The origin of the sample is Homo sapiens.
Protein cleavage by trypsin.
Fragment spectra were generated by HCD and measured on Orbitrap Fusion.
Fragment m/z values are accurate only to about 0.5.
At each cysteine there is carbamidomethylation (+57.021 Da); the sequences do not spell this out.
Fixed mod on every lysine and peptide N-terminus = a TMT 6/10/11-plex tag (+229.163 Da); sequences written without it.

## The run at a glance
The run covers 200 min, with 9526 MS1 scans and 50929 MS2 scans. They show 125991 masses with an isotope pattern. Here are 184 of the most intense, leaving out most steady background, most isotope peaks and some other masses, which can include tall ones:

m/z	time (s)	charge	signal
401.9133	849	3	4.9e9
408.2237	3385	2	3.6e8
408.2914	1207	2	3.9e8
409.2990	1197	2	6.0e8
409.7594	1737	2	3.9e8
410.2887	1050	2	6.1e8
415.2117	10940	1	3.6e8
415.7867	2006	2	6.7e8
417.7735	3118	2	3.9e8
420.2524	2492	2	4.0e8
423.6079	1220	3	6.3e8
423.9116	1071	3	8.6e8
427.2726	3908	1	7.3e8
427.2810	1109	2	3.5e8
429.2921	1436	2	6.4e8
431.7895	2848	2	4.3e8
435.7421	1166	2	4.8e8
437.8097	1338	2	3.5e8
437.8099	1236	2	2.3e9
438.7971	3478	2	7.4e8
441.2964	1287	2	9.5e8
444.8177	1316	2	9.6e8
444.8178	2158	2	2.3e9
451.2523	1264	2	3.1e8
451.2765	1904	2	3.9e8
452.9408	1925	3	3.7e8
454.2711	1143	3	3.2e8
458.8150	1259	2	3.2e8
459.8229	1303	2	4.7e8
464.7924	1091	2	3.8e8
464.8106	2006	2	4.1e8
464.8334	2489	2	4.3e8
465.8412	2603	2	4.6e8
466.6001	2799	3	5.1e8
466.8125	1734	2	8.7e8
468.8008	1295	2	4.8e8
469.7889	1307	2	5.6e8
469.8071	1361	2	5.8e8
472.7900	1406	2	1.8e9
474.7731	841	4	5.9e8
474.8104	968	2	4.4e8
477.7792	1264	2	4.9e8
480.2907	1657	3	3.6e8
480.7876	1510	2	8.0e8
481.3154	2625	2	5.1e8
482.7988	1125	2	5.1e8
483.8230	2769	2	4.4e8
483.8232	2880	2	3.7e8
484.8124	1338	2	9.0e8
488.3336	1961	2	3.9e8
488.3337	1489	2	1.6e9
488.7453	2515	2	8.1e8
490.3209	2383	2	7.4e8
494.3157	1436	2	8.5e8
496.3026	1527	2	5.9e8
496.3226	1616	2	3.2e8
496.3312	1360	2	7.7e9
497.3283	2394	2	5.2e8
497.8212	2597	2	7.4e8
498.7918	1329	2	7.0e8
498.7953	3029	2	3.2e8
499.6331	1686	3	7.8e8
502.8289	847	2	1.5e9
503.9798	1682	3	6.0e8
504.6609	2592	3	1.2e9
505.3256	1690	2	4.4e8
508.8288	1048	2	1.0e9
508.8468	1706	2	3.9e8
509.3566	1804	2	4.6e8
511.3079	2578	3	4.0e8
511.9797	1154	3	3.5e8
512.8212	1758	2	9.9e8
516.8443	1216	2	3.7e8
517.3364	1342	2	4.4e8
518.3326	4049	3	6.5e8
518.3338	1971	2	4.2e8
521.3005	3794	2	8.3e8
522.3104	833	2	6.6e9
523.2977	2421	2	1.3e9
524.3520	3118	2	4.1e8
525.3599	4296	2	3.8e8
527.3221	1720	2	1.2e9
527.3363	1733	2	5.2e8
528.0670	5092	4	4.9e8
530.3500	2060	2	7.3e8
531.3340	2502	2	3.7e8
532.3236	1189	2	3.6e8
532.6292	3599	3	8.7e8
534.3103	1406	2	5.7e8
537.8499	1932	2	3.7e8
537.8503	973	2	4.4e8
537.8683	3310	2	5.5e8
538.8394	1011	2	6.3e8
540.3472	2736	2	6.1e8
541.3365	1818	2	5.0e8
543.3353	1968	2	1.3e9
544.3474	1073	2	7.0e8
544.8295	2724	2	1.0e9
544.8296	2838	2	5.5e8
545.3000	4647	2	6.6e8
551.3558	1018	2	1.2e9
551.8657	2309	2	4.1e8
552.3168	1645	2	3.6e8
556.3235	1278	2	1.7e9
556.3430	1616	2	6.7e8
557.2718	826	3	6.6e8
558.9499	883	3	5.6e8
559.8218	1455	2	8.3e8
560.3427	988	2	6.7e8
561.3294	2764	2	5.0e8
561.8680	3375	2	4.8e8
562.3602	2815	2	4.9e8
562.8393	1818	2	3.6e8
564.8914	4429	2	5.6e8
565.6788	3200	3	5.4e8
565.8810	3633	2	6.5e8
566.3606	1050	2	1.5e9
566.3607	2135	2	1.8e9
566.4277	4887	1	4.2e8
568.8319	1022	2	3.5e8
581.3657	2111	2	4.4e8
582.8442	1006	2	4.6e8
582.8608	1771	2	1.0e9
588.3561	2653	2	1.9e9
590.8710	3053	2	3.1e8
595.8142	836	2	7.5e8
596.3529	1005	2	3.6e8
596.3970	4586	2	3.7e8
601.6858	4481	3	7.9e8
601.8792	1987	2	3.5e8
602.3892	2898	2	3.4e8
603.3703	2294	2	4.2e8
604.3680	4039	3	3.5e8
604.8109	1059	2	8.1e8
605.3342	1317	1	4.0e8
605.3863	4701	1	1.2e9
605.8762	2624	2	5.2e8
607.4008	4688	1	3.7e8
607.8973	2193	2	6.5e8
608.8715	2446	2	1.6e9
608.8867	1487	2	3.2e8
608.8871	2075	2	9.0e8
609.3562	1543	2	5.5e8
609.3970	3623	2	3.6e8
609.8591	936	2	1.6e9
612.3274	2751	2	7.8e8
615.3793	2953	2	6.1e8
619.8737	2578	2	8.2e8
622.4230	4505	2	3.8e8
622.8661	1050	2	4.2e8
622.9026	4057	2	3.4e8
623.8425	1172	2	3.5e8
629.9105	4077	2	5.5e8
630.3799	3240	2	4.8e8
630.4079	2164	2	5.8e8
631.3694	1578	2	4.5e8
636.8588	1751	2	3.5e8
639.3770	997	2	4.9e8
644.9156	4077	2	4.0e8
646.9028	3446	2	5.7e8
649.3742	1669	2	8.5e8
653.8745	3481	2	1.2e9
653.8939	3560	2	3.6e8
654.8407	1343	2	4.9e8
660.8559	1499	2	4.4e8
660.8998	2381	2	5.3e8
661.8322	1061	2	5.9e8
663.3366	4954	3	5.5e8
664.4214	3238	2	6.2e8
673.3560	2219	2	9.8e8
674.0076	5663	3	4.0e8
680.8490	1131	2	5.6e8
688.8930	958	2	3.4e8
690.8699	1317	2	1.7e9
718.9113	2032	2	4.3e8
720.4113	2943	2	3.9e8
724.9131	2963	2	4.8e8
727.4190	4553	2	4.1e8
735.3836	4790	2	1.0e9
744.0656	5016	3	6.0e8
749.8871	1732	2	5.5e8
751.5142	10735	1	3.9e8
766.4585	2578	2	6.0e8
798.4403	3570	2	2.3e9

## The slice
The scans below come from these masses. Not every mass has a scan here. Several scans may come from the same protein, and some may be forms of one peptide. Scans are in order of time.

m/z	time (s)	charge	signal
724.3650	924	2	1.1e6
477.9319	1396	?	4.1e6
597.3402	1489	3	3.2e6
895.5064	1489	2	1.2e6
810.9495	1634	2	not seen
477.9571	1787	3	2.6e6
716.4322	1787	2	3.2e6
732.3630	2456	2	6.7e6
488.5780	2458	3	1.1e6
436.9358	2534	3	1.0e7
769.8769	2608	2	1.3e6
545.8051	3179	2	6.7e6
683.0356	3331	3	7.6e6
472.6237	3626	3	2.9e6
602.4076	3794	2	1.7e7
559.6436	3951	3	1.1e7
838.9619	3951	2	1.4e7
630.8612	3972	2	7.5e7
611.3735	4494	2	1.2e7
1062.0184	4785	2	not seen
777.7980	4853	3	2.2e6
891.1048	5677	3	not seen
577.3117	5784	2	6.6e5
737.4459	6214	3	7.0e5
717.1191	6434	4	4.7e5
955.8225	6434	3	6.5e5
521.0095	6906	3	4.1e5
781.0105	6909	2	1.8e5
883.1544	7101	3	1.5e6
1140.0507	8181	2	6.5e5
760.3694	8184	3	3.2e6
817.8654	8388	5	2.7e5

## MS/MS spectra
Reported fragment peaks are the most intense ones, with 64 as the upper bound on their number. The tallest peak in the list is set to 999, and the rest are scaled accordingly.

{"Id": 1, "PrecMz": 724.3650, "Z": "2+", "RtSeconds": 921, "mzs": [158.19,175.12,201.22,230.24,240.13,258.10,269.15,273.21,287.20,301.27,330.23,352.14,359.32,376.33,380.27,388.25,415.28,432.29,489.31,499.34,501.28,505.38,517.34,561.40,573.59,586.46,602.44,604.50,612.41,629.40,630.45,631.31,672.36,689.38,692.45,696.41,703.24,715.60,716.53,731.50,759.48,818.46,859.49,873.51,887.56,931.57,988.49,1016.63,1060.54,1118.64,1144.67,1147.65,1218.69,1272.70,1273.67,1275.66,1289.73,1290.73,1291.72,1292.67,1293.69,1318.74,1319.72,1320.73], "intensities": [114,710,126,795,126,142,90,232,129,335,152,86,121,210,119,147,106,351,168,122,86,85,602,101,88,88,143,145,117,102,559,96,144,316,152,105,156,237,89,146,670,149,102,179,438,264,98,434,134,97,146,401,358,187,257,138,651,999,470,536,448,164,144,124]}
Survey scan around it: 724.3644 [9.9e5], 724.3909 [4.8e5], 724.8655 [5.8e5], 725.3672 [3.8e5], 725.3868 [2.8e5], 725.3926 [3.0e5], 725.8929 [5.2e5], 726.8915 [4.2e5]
Matched peaks: y1 +R (175.12); y3 +QE (432.29); y4 +E (561.40); y5 +Q (689.38); y6 +E (818.46); y7 +L (931.57); y8 +E (1060.54); y9 +S (1147.65); b1 +A (301.27); b2 +S (388.25); b3 +E (517.34); b4 +L (630.45); b5 +E (759.48); b6 +Q (887.56); b7 +E (1016.63); b8 +Q (1144.67); b9 +E (1273.67); y1-NH3 (158.19); y2-NH3 (287.20); y3-NH3 (415.28); y5-NH3 (672.36); b3-H2O (499.34); b4-H2O (612.41); a1 (273.21); a3 (489.31); a4 (602.44); a5 (731.50); p-H2O++ (715.60); b4 M+1 (631.31)
Match: ASELEQEQER
Match confidence: 0.99
Source protein: Calcitonin (CALCA, P01258)

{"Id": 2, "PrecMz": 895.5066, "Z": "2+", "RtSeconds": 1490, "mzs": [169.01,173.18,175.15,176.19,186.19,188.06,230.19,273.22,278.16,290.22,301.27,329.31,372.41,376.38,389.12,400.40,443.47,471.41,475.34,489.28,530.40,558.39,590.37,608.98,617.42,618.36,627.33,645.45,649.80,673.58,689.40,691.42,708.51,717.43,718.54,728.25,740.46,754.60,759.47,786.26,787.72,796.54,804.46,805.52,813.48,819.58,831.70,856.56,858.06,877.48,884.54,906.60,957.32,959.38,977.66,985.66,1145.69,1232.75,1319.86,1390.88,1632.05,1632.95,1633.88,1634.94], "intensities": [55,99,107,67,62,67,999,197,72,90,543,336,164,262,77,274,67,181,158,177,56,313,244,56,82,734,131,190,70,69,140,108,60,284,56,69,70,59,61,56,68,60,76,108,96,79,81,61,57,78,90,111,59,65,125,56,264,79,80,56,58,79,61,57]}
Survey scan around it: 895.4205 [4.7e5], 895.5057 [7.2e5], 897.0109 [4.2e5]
Matched peaks: y1 +K (376.38); y2 +V (475.34); y4 +SE (691.42); y5 +N (805.52); y6 +T (906.60); y7 +A (977.66); y7++ (489.28); y9 +PA (1145.69); y10 +S (1232.75); y11 +S (1319.86); y12 +A (1390.88); b1 +A (301.27); b2 +V (400.40); b3 +A (471.41); b4 +S (558.39); b5 +S (645.45); b7 +PA (813.48); b8 +A (884.54); b9 +T (985.66); y4-H2O (673.58); b5-H2O (627.33); b7-NH3 (796.54); a1 (273.22); a2 (372.41); a3 (443.47); a4 (530.40); a5 (617.42); a8 (856.56)
Match: AVASSPAATNSEVK
Match confidence: 0.99
Source protein: Calmodulin-regulated spectrin-associated protein 3 (CAMSAP3, Q9P1Y5)

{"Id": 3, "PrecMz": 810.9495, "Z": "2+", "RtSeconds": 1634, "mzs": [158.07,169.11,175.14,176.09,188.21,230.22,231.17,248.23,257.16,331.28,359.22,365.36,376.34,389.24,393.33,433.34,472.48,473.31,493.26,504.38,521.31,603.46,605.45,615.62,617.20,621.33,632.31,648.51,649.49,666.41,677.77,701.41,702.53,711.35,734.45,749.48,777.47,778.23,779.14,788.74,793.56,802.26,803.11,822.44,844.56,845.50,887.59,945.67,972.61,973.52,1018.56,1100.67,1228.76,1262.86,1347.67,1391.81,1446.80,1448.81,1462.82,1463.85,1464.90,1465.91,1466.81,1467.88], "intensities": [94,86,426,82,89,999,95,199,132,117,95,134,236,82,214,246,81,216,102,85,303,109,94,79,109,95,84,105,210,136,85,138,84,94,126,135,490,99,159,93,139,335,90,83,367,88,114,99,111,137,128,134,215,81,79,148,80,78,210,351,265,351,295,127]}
Matched peaks: y1 +R (175.14); y6 (648.51); y8 +PV (844.56); y9 +Q (972.61); y10 +Q (1100.67); y11 +Q (1228.76); b1 +Y (393.33); b2 +Q (521.31); b3 +Q (649.49); b4 +Q (777.47); b6 +PV (973.52); b10 (1347.67); b11 +V (1446.80); y1-NH3 (158.07); y2-NH3 (257.16); b2-NH3 (504.38); b3-NH3 (632.31); a2 (493.26); a3 (621.33); a4 (749.48); a1 or y7-H2O++ (365.36); p-H2O++ (802.26); y8 M+1 (845.50)
Match: YQQQPVSTSVVR
Match confidence: 0.99
Source protein: AT-rich interactive domain-containing protein 2 (ARID2, Q68CP9)

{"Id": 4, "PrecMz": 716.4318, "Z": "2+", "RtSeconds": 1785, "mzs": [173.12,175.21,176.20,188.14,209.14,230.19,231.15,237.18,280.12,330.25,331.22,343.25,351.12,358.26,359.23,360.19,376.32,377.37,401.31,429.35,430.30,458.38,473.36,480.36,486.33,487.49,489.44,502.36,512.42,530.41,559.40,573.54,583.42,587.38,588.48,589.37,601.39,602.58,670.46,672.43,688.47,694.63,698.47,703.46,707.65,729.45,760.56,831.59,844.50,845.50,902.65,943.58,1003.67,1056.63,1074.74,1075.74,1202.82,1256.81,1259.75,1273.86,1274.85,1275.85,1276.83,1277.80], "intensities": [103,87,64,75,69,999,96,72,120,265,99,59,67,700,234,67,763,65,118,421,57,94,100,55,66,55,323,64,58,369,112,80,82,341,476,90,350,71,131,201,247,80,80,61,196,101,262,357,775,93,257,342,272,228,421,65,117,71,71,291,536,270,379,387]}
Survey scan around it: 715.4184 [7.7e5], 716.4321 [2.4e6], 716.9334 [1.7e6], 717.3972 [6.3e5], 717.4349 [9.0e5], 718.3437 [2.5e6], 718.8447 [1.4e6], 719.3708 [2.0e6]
Matched peaks: y1 +K (376.32); y2 +I (489.44); y3 +V (588.48); y4 +D (703.46); y5 +G (760.56); y6 +A (831.59); y7 +A (902.65); y8 +T (1003.67); y9 +A (1074.74); b1 +Q (358.26); b2 +A (429.35); b3 +T (530.41); b4 +A (601.39); b5 +A (672.43); b6 +G (729.45); b7 +D (844.50); b8 +V (943.58); b9 +I (1056.63); b3-H2O (512.42); b4-H2O (583.42); a1 (330.25); a2 (401.31); a4 (573.54); p-H2O++ (707.65); b1 M+1 (359.23); y1 M+1 (377.37); b2 M+1 (430.30); y3 M+1 (589.37); b4 M+1 (602.58); b7 M+1 (845.50); y9 M+1 (1075.74)
Match: QATAAGDVIK
Match confidence: 0.99
Source protein: Cytochrome b-c1 complex subunit 2, mitochondrial (UQCRC2, P22695)

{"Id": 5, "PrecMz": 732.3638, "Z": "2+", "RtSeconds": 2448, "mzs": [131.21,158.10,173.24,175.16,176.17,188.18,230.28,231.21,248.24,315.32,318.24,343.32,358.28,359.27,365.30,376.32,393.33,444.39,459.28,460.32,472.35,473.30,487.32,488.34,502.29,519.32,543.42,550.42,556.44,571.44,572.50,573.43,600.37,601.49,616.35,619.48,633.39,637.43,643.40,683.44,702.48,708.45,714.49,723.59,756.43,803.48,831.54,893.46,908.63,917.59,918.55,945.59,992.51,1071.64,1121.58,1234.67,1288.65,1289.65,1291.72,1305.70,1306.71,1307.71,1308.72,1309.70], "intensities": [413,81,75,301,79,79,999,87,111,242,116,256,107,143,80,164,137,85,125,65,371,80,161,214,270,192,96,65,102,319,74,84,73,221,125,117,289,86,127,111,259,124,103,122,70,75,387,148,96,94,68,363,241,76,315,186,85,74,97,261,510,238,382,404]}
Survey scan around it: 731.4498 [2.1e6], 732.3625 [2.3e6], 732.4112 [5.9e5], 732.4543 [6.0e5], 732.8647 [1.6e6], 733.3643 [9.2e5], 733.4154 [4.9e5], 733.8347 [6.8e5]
Matched peaks: y1 +R (175.16); y4 +PSC (519.32); y5 +N (633.39); y7 +ME (893.46); y8 +V (992.51); y9 +E (1121.58); b1 +I (343.32); b2 +E (472.35); b3 +V (571.44); b4 +M (702.48); b5 +E (831.54); b6 +N (945.59); b9 +PSC (1289.65); y1-NH3 (158.10); y2-NH3 (318.24); y4-NH3 (502.29); y5-NH3 (616.35); a1 (315.32); a2 (444.39); a3 (543.42); a5 (803.48); a6 (917.59); p-H2O++ (723.59); b2 M+1 (473.30); b3 M+1 (572.50)
Match: IEVMENPSCR
Match confidence: 0.99
Source protein: AT-rich interactive domain-containing protein 2 (ARID2, Q68CP9)

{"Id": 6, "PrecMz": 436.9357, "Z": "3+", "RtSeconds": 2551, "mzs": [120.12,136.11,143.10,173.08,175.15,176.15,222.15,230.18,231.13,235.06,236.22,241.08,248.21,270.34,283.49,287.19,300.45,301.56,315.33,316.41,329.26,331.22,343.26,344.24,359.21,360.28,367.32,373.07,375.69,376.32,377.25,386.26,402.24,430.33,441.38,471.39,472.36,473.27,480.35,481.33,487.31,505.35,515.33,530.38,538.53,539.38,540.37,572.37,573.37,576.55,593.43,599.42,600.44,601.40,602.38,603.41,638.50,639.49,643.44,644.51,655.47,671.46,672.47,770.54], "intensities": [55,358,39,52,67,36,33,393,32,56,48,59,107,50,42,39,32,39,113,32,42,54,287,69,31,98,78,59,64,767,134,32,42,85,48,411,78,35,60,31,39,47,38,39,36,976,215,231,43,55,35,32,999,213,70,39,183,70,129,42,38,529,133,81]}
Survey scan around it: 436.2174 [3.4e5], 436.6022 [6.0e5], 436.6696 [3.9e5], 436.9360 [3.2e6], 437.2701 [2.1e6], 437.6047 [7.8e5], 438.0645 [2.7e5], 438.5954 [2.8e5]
Matched peaks: y1 +K (376.32); y2 +Y (539.38); y3 +V (638.50); b1 +I (343.26); b2 +Q (471.39); b3 +E (600.44); b4 +A (671.46); b5 +V (770.54); a1 (315.33); a3 (572.37); a4 (643.44); immonium Y (136.11); y1 M+1 (377.25); b2 M+1 (472.36); y2 M+1 (540.37); b3 M+1 (601.40); y3 M+1 (639.49); b4 M+1 (672.47)
Match: IQEAVYK
Match confidence: 0.99
Source protein: Nuclear pore membrane glycoprotein 210 (NUP210, Q8TEM1)

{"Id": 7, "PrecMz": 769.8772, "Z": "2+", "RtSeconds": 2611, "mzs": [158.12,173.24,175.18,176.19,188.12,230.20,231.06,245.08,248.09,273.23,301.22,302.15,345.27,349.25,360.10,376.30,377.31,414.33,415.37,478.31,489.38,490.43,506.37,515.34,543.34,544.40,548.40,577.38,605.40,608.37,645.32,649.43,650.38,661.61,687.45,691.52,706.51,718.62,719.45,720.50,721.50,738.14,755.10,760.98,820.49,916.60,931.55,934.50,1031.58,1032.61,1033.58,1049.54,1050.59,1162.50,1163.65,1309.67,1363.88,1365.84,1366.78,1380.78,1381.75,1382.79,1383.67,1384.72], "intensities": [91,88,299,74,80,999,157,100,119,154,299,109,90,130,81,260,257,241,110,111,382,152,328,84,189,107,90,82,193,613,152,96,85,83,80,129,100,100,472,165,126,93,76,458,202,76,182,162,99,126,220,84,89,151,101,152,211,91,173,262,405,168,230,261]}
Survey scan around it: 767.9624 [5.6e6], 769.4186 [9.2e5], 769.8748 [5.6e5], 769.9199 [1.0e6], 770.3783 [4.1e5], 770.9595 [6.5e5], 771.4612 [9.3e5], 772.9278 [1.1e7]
Matched peaks: y1 +R (175.18); y5 (608.37); y7 +PD (820.49); y8 +N (934.50); y9 +V (1033.58); y10 +E (1162.50); b1 +F (377.31); b2 +E (506.37); b3 +V (605.40); b4 +N (719.45); b6 +PD (931.55); y1-NH3 (158.12); y8-H2O (916.60); a1 (349.25); a2 (478.31); a3 (577.38); a4 (691.52); p-H2O++ (760.98); b4 M+1 (720.50); y10 M+1 (1163.65)
Match: FEVNPDCSVSR
Match confidence: 0.99
Source protein: AT-rich interactive domain-containing protein 2 (ARID2, Q68CP9)

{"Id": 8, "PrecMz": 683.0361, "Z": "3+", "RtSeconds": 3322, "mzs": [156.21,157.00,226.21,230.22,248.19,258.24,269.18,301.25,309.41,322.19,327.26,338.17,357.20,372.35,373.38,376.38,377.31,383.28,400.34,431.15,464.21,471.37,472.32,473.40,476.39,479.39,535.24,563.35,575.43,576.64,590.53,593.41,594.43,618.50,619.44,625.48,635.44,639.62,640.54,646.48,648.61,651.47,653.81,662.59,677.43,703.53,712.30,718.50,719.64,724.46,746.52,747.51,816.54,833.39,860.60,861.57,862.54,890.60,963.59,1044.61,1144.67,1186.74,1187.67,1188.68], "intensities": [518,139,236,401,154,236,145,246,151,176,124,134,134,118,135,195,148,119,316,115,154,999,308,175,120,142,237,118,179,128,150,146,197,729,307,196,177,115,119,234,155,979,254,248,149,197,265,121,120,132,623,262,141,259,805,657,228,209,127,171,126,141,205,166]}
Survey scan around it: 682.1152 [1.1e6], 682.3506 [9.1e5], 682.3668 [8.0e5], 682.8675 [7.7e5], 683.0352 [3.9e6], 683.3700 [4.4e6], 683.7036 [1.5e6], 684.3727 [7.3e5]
Matched peaks: y1 +H (156.21); y2 +L (269.18); y3 +N (383.28); y5 +IE (625.48); y6 +V (724.46); y7 +H (861.57); y10 +PQT (1187.67); y11++ +N (651.47); b1 +A (301.25); b2 +V (400.34); b3 +A (471.37); b4 +F (618.50); b5 +Q (746.52); b6 +N (860.60); b9 +PQT (1186.74); b10++ +H (662.59); b11++ +V (712.30); a2 (372.35); a5 (718.50); p-H2O+++ (677.43); b3 M+1 (472.32); b4 M+1 (619.44); b5 M+1 (747.51); y7 M+1 (862.54); y10 M+1 (1188.68)
Match: AVAFQNPQTHVIENLH
Match confidence: 0.99
Source protein: Cytochrome b-c1 complex subunit 2, mitochondrial (UQCRC2, P22695)

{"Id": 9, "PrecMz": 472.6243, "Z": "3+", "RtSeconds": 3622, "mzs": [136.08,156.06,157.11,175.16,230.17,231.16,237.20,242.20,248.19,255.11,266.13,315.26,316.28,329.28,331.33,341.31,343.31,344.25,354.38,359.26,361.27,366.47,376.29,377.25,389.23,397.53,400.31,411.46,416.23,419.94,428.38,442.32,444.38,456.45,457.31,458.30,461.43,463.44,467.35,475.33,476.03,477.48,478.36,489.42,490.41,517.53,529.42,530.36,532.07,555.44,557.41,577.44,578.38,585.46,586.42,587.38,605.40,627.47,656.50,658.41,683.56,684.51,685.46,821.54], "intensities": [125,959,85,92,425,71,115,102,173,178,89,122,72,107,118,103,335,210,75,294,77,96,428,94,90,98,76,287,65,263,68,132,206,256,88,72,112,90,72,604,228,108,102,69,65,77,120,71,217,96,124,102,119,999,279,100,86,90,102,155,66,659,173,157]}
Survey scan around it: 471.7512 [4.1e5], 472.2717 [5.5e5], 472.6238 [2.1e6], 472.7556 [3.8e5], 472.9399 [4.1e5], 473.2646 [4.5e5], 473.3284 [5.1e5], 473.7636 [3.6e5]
Matched peaks: y1 +H (156.06); y2 +V (255.11); y3 +V (354.38); y4 +L (467.35); y7++ +VHQ (416.23); b1 +L (343.31); b2 +L (456.45); b3 +E (585.46); b4 +V (684.51); b5 +H (821.54); b5++ (411.46); b6++ +Q (475.33); b7++ +L (532.07); y2-H2O (237.20); y5-NH3 (578.38); a1 (315.26); a2 (428.38); a3 (557.41); a4 (656.50); b2 M+1 (457.31); b3 M+1 (586.42); b4 M+1 (685.46)
Match: LLEVHQLVVH
Match confidence: 0.99
Source protein: Zinc finger protein 574 (ZNF574, Q6ZN55)

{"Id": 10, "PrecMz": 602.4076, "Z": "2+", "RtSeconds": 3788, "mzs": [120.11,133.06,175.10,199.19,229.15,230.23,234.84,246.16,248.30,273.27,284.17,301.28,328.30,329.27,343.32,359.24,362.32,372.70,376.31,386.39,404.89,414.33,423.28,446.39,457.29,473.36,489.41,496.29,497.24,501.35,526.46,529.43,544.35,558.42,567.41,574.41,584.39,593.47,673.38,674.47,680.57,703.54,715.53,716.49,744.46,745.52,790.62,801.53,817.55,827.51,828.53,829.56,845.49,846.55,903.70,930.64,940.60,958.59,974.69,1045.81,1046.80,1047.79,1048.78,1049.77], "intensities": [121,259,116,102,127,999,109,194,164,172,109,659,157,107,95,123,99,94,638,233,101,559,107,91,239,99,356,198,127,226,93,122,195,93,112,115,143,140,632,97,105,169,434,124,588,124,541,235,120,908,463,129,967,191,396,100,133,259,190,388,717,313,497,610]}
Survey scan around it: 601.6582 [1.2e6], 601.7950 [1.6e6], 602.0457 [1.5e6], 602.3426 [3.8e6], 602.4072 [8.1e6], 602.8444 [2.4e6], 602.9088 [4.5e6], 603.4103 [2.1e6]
Matched peaks: y1 +K (376.31); y2 +L (489.41); y4 +TL (703.54); y5 +S (790.62); y6 +I (903.70); b1 +A (301.28); b2 +I (414.33); b3 +S (501.35); b5 +TL (715.53); a1 (273.27); a2 (386.39); a3 (473.36); a4 (574.41); b4-H2O or y3-H2O (584.39); p-H2O++ (593.47); b5 M+1 (716.49)
Match: AISTLLK
Match confidence: 0.55
Source protein: Cleavage stimulation factor subunit 3 (CSTF3, Q12996), if the peptide is right

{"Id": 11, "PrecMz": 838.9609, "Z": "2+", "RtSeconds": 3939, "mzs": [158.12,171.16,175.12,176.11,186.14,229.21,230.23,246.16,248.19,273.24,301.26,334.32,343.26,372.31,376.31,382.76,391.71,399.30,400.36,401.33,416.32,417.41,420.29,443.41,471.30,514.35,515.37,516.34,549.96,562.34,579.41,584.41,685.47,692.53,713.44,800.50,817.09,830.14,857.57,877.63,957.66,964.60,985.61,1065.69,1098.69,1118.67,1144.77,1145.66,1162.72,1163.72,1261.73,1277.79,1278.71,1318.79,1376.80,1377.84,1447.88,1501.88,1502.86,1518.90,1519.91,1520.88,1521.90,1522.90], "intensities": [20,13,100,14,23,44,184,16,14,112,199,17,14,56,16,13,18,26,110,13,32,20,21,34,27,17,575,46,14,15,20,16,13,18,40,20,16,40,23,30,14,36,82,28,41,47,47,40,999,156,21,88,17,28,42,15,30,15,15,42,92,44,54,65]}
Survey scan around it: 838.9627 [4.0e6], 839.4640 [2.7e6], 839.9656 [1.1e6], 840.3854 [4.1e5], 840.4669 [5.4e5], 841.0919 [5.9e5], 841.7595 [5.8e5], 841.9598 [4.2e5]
Matched peaks: y1 +R (175.12); y4 +GLA (416.32); y5 +Y (579.41); y6 +L (692.53); y8 +GQ (877.63); y9 +S (964.60); y10 +T (1065.69); y11 +P (1162.72); y12 +D (1277.79); y13 +V (1376.80); b1 +A (301.26); b2 +V (400.36); b3 +D (515.37); b5 +PT (713.44); b6 +S (800.50); b7 +G (857.57); b8 +Q (985.61); b9 +L (1098.69); b10 +Y (1261.73); b11 +G (1318.79); y1-NH3 (158.12); y2-NH3 (229.21); y4-NH3 (399.30); y11-H2O (1144.77); a1 (273.24); a2 (372.31); p-H2O++ (830.14); b2 M+1 (401.33); b3 M+1 (516.34); y11 M+1 (1163.72); y12 M+1 (1278.71); y13 M+1 (1377.84)
Match: AVDPTSGQLYGLAR
Match confidence: 0.99
Source protein: Nuclear pore membrane glycoprotein 210 (NUP210, Q8TEM1)

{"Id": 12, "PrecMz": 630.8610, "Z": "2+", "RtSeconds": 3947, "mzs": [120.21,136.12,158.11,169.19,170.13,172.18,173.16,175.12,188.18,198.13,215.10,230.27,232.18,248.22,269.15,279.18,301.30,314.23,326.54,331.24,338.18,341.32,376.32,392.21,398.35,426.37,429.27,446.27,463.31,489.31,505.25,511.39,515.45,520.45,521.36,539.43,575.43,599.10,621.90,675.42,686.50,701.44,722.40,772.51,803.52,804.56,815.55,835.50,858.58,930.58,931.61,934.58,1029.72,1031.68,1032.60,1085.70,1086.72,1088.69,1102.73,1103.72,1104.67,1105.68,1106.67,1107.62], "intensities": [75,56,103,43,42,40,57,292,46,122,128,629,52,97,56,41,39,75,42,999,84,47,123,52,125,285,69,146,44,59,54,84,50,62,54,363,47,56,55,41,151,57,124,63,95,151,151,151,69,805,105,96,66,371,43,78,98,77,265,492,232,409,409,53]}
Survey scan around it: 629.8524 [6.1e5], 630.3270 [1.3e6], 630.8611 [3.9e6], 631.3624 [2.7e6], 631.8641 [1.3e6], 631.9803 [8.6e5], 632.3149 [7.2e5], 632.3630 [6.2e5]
Matched peaks: y1 +R (175.12); y2 +G (232.18); y3 +V (331.24); y4 +D (446.27); y5 +E (575.43); y6 +F (722.40); y7 +I (835.50); y8 +V (934.58); b2 +PV (426.37); b3 +I (539.43); b4 +F (686.50); b5 +E (815.55); b6 +D (930.58); b7 +V (1029.72); b8 +G (1086.72); y1-NH3 (158.11); y3-NH3 (314.23); y4-NH3 (429.27); a2 (398.35); a3 (511.39); p-H2O++ (621.90); immonium F (120.21); b6 M+1 (931.61)
Match: PVIFEDVGR
Match confidence: 0.99
Source protein: Mitochondrial-processing peptidase subunit alpha (PMPCA, Q10713)

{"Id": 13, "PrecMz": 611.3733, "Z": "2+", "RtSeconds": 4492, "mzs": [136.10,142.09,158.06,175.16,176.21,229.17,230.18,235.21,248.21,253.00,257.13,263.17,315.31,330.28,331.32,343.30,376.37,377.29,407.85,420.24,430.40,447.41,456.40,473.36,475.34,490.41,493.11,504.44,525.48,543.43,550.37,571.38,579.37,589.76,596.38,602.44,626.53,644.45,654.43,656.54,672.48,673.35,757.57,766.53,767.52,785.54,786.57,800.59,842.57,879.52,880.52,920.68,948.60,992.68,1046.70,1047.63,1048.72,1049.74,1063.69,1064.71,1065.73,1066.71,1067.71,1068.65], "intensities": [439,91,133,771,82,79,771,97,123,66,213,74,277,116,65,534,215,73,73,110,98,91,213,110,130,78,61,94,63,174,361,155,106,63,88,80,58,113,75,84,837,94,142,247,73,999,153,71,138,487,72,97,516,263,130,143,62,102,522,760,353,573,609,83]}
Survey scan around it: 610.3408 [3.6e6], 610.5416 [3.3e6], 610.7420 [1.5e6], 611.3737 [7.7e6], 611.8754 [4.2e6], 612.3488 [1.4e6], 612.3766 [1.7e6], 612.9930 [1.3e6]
Matched peaks: y1 +R (175.16); y4 +LYV (550.37); y6 +SE (766.53); y7 +I (879.52); b1 +L (343.30); b2 +I (456.40); b3 +S (543.43); b4 +E (672.48); b5 +L (785.54); b6 +Y (948.60); b7 +V (1047.63); y1-NH3 (158.06); y2-NH3 (257.13); y3-NH3 (420.24); b3-H2O (525.48); b4-H2O (654.43); a1 (315.31); a4 (644.45); a5 (757.57); p-H2O++ (602.44); immonium Y (136.10); b4 M+1 (673.35); b5 M+1 (786.57); y7 M+1 (880.52); b7 M+1 (1048.72)
Match: LISELYVR
Match confidence: 0.99
Source protein: Cytochrome c oxidase assembly protein COX18, mitochondrial (COX18, Q8N8Q8)

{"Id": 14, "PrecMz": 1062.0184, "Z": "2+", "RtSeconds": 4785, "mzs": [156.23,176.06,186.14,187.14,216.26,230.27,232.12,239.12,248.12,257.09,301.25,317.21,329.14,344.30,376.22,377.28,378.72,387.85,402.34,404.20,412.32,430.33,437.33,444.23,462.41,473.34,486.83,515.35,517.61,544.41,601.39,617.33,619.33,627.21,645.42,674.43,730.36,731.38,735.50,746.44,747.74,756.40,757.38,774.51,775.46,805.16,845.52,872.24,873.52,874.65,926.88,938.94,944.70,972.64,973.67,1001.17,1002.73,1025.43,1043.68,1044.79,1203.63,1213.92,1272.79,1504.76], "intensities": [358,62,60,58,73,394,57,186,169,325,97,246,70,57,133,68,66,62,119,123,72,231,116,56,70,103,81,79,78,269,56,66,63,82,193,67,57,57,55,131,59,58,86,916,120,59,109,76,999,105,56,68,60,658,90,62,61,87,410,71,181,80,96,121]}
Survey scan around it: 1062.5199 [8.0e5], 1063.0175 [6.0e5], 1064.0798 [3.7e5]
Matched peaks: y1 +H (156.23); y2 +T (257.09); y3 +F (404.20); y5 +SQ (619.33); b1 +S (317.21); b2 +I (430.33); b3 +N (544.41); b4 +T (645.42); b5 +E (774.51); b6 +V (873.52); b7 +V (972.64); b8 +A (1043.68); b9 +C (1203.63); b12 +SVD (1504.76); y2-H2O (239.12); y4-NH3 (515.35); y5-H2O (601.39); b2-H2O (412.32); b5-H2O (756.40); b5-NH3 (757.38); b10-H2O (1272.79); a2 (402.34); a5 (746.44); a6 (845.52); a7 (944.70); b5 M+1 (775.46); b6 M+1 (874.65); b7 M+1 (973.67); b8 M+1 (1044.79)
Match: SINTEVVACSVDSQFTH
Match confidence: 0.99
Source protein: Peroxiredoxin-4 (PRDX4, Q13162)

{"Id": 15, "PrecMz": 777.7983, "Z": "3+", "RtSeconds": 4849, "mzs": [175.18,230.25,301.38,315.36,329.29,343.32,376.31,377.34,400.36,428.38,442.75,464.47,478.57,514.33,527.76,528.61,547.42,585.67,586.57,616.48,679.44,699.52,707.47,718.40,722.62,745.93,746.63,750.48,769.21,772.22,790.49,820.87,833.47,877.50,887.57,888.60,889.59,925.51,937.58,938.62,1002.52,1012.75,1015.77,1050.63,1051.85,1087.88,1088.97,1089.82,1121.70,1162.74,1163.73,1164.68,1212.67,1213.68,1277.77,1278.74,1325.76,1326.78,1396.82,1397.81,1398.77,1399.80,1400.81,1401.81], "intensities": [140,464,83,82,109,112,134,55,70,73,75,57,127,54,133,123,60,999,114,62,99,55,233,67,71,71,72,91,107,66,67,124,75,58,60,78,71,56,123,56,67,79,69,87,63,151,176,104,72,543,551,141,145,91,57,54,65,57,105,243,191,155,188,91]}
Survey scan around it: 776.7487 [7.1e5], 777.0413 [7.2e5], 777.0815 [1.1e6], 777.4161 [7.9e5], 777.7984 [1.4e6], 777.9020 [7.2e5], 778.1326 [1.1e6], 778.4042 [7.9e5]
Against scan 11, the neutral mass is about 654.47 Da heavier. Recurring here: scan 11's y1, y8, y11 and y12.
Matched peaks: y1 +R (175.18); y8 (877.50); y11 +PTS (1162.74); y12 +D (1277.77); y17++ (1002.52); b1 +V (329.29); b2 +V (428.38); b5++ +VKA (478.57); b7++ +VD (585.67); b12++ (820.87); a1 (301.38); a2 (400.36); p-H2O+++ (772.22); y12 M+1 (1278.74)
Match: VVVKAVDPTSGQLYGLAR
Match confidence: 0.99
Source protein: Nuclear pore membrane glycoprotein 210 (NUP210, Q8TEM1)

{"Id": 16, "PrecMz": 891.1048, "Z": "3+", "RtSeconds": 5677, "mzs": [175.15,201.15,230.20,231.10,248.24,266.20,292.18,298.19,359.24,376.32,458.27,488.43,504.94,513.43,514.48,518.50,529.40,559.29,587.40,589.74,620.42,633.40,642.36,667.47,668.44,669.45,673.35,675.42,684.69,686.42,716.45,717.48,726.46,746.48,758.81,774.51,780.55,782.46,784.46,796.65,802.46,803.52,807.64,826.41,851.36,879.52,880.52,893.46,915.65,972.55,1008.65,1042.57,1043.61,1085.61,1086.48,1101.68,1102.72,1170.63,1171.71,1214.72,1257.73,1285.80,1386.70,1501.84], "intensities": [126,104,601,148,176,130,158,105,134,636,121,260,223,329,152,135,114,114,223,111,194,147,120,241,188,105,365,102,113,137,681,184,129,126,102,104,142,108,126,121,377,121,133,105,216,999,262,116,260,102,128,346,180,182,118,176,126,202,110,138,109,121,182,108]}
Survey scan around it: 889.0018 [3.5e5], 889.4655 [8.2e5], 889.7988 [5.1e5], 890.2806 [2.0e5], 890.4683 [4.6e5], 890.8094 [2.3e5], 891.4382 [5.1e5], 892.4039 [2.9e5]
Matched peaks: y1 +K (376.32); y2 +H (513.43); y3 +C (673.35); y4 +E (802.46); y5 +L (915.65); y7 +GL (1085.61); y8 +E (1214.72); y9 +A (1285.80); y11 +SE (1501.84); b1 +E (359.24); b2 +E (488.43); b3 +V (587.40); b4 +E (716.45); b5 +Y (879.52); b6 +Y (1042.57); b7 +Q (1170.63); b8 +S (1257.73); b9 +E (1386.70); y4-H2O (784.46); y2 M+1 (514.48); b4 M+1 (717.48); y4 M+1 (803.52); b5 M+1 (880.52); b6 M+1 (1043.61); y7 M+1 (1086.48); b7 M+1 (1171.71)
Match: EEVEYYQSEAEGLLECHK
Match confidence: 0.99
Source protein: MARVEL domain-containing protein 3 (MARVELD3, Q96A59)

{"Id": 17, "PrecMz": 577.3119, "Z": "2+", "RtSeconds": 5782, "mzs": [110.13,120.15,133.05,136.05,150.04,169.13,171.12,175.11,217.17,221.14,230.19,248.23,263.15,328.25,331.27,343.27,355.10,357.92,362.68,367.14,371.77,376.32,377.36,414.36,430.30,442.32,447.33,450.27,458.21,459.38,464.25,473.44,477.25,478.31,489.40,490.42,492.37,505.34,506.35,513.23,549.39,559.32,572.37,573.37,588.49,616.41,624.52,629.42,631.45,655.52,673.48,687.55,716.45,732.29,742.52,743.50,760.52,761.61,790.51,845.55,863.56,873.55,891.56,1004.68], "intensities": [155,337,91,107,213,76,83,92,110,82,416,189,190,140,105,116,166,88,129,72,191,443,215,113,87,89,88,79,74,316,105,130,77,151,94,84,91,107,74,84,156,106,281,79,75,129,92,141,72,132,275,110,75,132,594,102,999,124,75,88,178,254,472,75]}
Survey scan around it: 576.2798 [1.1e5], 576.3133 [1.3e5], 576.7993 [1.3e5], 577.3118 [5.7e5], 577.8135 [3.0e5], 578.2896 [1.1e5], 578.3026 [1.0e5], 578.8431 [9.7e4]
Matched peaks: y1 +M (150.04); y2 +L (263.15); b1 +T (331.27); b2 +Q (459.38); b3 +L (572.37); b4 +T (673.48); b5 +S (760.52); b6 +M (891.56); b7 +L (1004.68); y3-H2O (376.32); b2-NH3 (442.32); b4-H2O (655.52); b5-H2O (742.52); b6-H2O (873.55); a6 (863.56); b3 M+1 (573.37); b5 M+1 (761.61)
Match: TQLTSMLM
Match confidence: 0.99
Source protein: Mitochondrial-processing peptidase subunit alpha (PMPCA, Q10713)

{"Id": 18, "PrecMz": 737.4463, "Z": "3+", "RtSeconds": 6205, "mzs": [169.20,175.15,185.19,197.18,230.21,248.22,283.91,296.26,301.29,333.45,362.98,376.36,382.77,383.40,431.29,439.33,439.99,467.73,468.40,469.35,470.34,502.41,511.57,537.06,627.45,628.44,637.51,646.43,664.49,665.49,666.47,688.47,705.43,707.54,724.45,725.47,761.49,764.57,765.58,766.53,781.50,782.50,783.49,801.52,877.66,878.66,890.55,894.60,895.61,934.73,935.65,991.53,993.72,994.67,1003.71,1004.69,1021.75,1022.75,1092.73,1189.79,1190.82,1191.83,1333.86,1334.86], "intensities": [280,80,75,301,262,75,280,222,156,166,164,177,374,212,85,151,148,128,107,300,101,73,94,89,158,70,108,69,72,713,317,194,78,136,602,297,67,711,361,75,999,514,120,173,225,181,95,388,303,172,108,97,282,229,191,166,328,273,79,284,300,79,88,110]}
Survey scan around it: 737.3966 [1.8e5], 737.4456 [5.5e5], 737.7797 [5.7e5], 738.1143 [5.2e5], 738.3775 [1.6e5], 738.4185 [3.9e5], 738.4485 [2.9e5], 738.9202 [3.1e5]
Matched peaks: y1 +R (175.15); y4 +GQA (431.29); y6 +PV (627.45); y7 +P (724.45); y7++ (362.98); y8 +G (781.50); y9 +L (894.60); y11 +VV (1092.73); y12 +P (1189.79); y14 +GS (1333.86); b1 +A (301.29); b3 +PA (469.35); b4++ +P (283.91); b5 +V (665.49); b5++ (333.45); b6 +V (764.57); b7 +L (877.66); b8 +G (934.73); b9 +S (1021.75); b9++ (511.57); b17++ (890.55); b9-H2O (1003.71); a5 (637.51); y10 or a9 (993.72); b3 M+1 (470.34); y6 M+1 (628.44); b5 M+1 (666.47); y7 M+1 (725.47); b6 M+1 (765.58); y8 M+1 (782.50); b8 M+1 (935.65)
Match: APAPVVLGSPVVLGPPVGQAR
Match confidence: 0.99
Source protein: Zinc finger protein 574 (ZNF574, Q6ZN55)

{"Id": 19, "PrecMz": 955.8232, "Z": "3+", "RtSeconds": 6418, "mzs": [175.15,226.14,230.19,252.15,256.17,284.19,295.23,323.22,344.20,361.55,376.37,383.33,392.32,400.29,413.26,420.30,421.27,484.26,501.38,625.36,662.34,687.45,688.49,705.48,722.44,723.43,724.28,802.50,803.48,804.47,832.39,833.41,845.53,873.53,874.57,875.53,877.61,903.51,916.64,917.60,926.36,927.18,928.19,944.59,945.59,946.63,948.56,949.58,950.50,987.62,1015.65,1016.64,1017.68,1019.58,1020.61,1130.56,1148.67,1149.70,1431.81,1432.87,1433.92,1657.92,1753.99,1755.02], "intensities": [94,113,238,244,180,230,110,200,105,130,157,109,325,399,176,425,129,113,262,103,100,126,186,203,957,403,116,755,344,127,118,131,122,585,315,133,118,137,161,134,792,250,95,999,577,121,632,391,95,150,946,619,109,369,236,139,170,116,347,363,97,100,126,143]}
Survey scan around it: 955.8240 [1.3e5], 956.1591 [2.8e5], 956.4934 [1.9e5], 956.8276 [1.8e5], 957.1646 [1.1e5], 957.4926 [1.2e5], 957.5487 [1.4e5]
Matched peaks: y1 +R (175.15); y5 (625.36); y6 +P (722.44); y8 +PE (948.56); y9 +A (1019.58); y10 +E (1148.67); y12 +PW (1431.81); y16 (1753.99); y16++ (877.61); y17++ +P (926.36); b3 +GLT (501.38); b4 +W (687.45); b5 +D (802.50); b6 +A (873.53); b7 +A (944.59); b8 +A (1015.65); y6-NH3 (705.48); y7-H2O (833.41); y10-H2O (1130.56); a6 (845.53); a8 (987.62); y3-NH3 or b2-NH3 (383.33); y3 or b2 (400.29); y6 M+1 (723.43); b5 M+1 (803.48); b6 M+1 (874.57); b7 M+1 (945.59); y8 M+1 (949.58); b8 M+1 (1016.64); y9 M+1 (1020.61); y10 M+1 (1149.70); y12 M+1 (1432.87); y16 M+1 (1755.02)
Match: GLTWDAAAPPGPAPWEAPEPPQPQR
Match confidence: 0.99
Source protein: MARVEL domain-containing protein 3 (MARVELD3, Q96A59)

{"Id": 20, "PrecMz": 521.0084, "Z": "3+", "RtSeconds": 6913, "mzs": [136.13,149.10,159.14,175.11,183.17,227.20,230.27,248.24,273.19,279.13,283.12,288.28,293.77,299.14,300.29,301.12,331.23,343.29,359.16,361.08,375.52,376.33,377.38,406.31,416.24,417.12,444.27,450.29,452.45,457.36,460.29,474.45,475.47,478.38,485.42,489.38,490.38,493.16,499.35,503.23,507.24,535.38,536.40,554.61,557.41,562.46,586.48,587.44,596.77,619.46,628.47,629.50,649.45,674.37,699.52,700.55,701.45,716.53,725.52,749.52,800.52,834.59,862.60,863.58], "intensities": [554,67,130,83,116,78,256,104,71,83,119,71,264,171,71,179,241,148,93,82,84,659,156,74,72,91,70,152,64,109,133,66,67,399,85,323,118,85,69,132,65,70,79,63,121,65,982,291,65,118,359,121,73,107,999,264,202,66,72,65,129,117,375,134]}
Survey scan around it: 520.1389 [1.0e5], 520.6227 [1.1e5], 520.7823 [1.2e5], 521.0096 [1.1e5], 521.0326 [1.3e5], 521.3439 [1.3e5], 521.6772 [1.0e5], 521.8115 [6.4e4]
Matched peaks: y1 +K (376.33); y2 +L (489.38); y3 +P (586.48); y3++ (293.77); b1 +I (343.29); b2 +T (444.27); b3 +I (557.41); b4 +A (628.47); y4 or b5 (699.52); y5 or b6 (862.60); immonium Y (136.13); y1 M+1 (377.38); y2 M+1 (490.38); y3 M+1 (587.44); b4 M+1 (629.50)
Match: ITIAAYLPLK
Match confidence: 0.99
Source protein: Nuclear pore membrane glycoprotein 210 (NUP210, Q8TEM1)

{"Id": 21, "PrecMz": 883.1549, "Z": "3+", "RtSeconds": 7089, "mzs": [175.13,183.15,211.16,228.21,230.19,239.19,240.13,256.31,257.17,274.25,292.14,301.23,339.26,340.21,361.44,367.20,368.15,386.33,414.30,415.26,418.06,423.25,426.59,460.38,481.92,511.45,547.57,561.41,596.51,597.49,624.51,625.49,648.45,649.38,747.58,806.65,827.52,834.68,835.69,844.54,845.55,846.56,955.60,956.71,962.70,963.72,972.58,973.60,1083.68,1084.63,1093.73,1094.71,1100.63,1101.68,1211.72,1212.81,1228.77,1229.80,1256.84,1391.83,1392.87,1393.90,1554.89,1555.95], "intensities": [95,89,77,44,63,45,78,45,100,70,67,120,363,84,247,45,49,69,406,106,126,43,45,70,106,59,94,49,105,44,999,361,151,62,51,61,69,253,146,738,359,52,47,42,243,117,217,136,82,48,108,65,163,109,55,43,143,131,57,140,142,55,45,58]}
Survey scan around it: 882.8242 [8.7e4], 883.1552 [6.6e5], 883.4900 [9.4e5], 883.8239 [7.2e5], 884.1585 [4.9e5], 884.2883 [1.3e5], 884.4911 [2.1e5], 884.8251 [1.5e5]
Relative to scan 3, this peptide measures about 1026.56 Da heavier. The peaks in common include scan 3's y1, y6, y8, y9, y10 and y11.
Matched peaks: y1 +R (175.13); y2 +V (274.25); y4 +SV (460.38); y5 +T (561.41); y6 +S (648.45); y7 +V (747.58); y8 +P (844.54); y9 +Q (972.58); y10 +Q (1100.63); y11 +Q (1228.77); y12 +Y (1391.83); y13 +Y (1554.89); b1 +A (301.23); b2 +I (414.30); b3 +P (511.45); b4 +L (624.51); b5++ +P (361.44); b6 +I (834.68); b6++ (418.06); b7 +Q (962.70); b7++ (481.92); b8 +M (1093.73); b8++ (547.57); b9 +Y (1256.84); y2-NH3 (257.17); y8-NH3 (827.52); y10-NH3 (1083.68); y11-NH3 (1211.72); a2 (386.33); a4 (596.51); a6 (806.65); b2 M+1 (415.26); b4 M+1 (625.49); y6 M+1 (649.38); b6 M+1 (835.69); y8 M+1 (845.55); b7 M+1 (963.72); y9 M+1 (973.60); y10-NH3 M+1 (1084.63); y10 M+1 (1101.68); y11-NH3 M+1 (1212.81); y11 M+1 (1229.80); y12 M+1 (1392.87)
Match: AIPLPIQMYYQQQPVSTSVVR
Match confidence: 0.99
Source protein: AT-rich interactive domain-containing protein 2 (ARID2, Q68CP9)

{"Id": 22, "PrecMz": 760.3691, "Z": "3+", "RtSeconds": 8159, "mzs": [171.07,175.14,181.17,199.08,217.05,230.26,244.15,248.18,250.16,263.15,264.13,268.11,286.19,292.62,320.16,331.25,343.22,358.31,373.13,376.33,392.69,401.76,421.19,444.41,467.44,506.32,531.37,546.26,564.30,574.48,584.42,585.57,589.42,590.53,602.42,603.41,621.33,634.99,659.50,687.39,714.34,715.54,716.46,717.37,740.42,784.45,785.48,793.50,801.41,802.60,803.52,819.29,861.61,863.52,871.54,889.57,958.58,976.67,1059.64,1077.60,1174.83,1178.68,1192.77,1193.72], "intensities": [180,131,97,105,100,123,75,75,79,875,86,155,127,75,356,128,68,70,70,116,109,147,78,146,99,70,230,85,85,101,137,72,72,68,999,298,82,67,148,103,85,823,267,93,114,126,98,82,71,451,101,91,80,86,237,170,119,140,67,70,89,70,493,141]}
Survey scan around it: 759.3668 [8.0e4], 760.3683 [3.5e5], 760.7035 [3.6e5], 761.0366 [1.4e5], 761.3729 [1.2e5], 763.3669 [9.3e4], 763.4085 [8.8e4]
Matched peaks: y2 +PF (263.15); y3 +G (320.16); y4 +F (467.44); b1 +T (331.25); b2 +L (444.41); b3 +S (531.37); b4 +A (602.42); b5 +I (715.54); b5++ (358.31); b6 +S (802.60); b7 +S (889.57); b8 +S (976.67); b9 +T (1077.60); b10 +D (1192.77); y5-H2O (506.32); y6-H2O (621.33); y7-H2O (784.45); b4-H2O (584.42); b8-H2O (958.58); b9-H2O (1059.64); a4 (574.48); a7 (861.61); b7-H2O or y8-H2O (871.54); b4 M+1 (603.41); b5 M+1 (716.46); b6 M+1 (803.52); b10 M+1 (1193.72)
Match: TLSAISSSTDPTSYDGFGPF
Match confidence: 0.85
Alternatives: TLSAISSSTDPTYSDGFGPF (confidence 0.10)
Source protein: Ornithine aminotransferase, mitochondrial (OAT, P04181)

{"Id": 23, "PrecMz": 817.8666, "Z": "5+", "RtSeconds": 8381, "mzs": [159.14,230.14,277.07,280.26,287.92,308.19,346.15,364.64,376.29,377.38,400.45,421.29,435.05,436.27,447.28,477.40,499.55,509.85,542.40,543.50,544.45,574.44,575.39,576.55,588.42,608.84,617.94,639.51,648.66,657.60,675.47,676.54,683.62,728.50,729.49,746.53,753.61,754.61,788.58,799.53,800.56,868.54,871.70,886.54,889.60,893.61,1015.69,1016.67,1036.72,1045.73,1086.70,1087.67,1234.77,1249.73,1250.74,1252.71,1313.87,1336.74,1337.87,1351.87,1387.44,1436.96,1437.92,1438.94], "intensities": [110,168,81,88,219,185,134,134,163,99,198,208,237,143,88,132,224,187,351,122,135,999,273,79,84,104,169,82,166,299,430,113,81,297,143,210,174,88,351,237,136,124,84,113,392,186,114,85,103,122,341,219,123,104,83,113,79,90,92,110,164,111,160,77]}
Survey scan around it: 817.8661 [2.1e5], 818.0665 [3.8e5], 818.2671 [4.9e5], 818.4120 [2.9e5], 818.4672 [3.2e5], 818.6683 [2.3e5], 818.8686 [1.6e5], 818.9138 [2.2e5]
Matched peaks: y1 +K (376.29); y2 +T (477.40); y3 +P (574.44); y3++ (287.92); y4 +T (675.47); y5 +A (746.53); y6 +F (893.61); y10 (1313.87); b4 (542.40); b5 +W (728.50); b6 +A (799.53); b7 +S (886.54); b8 +E (1015.69); b9 +A (1086.70); b10 +Y (1249.73); b11 +S (1336.74); b7-H2O (868.54); immonium W (159.14); b4 M+1 (543.50); y3 M+1 (575.39); y4 M+1 (676.54); b6 M+1 (800.56); b8 M+1 (1016.67); b9 M+1 (1087.67); b10 M+1 (1250.74); b11 M+1 (1337.87)
Match: LAGAWASEAYSPQGLKPVVSTEAPPIIFATPTK
Match confidence: 0.99
Source protein: Cytochrome c oxidase subunit 7A2-like, mitochondrial (COX7A2L, O14548)

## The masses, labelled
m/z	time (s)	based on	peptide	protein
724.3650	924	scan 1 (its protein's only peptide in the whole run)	ASELEQEQER	CALCA (rests on one peptide)
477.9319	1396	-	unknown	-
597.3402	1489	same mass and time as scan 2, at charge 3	AVASSPAATNSEVK	CAMSAP3
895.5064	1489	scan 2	AVASSPAATNSEVK	CAMSAP3
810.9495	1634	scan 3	YQQQPVSTSVVR	ARID2
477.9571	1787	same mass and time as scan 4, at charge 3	QATAAGDVIK	UQCRC2
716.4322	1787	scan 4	QATAAGDVIK	UQCRC2
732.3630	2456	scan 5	IEVMENPSCR	ARID2
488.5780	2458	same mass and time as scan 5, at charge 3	IEVMENPSCR	ARID2
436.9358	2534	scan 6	IQEAVYK	NUP210
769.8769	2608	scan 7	FEVNPDCSVSR	ARID2
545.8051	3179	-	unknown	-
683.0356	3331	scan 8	AVAFQNPQTHVIENLH	UQCRC2
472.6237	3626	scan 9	LLEVHQLVVH	ZNF574
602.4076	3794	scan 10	AISTLLK (uncertain)	CSTF3, if the peptide is right
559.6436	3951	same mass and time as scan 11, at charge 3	AVDPTSGQLYGLAR	NUP210
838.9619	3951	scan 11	AVDPTSGQLYGLAR	NUP210
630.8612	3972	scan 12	PVIFEDVGR	PMPCA
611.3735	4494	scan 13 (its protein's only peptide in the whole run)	LISELYVR	COX18 (rests on one peptide)
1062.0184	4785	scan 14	SINTEVVACSVDSQFTH	PRDX4
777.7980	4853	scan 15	VVVKAVDPTSGQLYGLAR	NUP210
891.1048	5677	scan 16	EEVEYYQSEAEGLLECHK	MARVELD3
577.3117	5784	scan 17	TQLTSMLM	PMPCA
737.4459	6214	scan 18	APAPVVLGSPVVLGPPVGQAR	ZNF574
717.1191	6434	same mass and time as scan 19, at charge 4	GLTWDAAAPPGPAPWEAPEPPQPQR	MARVELD3
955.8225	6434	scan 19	GLTWDAAAPPGPAPWEAPEPPQPQR	MARVELD3
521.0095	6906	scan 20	ITIAAYLPLK	NUP210
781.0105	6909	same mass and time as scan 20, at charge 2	ITIAAYLPLK	NUP210
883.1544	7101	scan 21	AIPLPIQMYYQQQPVSTSVVR	ARID2
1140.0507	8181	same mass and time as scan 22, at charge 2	TLSAISSSTDPTSYDGFGPF	OAT
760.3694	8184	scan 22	TLSAISSSTDPTSYDGFGPF	OAT
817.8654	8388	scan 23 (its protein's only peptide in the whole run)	LAGAWASEAYSPQGLKPVVSTEAPPIIFATPTK	COX7A2L (rests on one peptide)

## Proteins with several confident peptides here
- Scans 3, 5, 7 and 21: 4 peptides of AT-rich interactive domain-containing protein 2 (ARID2, Q68CP9). These scans cover residues 532-542, 603-623 and 1263-1272 of its 1835 residues.
- Scans 4 and 8: 2 peptides of Cytochrome b-c1 complex subunit 2, mitochondrial (UQCRC2, P22695). These scans cover residues 163-178 and 343-352 of its 453 residues.
- Scans 6, 11, 15 and 20: 4 peptides of Nuclear pore membrane glycoprotein 210 (NUP210, Q8TEM1). These scans cover residues 222-228, 635-644 and 1255-1272 of its 1887 residues.
- Scans 9 and 18: 2 peptides of Zinc finger protein 574 (ZNF574, Q6ZN55). These scans cover residues 156-176 and 621-630 of its 896 residues.
- Scans 12 and 17: 2 peptides of Mitochondrial-processing peptidase subunit alpha (PMPCA, Q10713). These scans cover residues 429-436 and 443-451 of its 525 residues.
- Scans 16 and 19: 2 peptides of MARVEL domain-containing protein 3 (MARVELD3, Q96A59). These scans cover residues 121-145 and 173-190 of its 401 residues.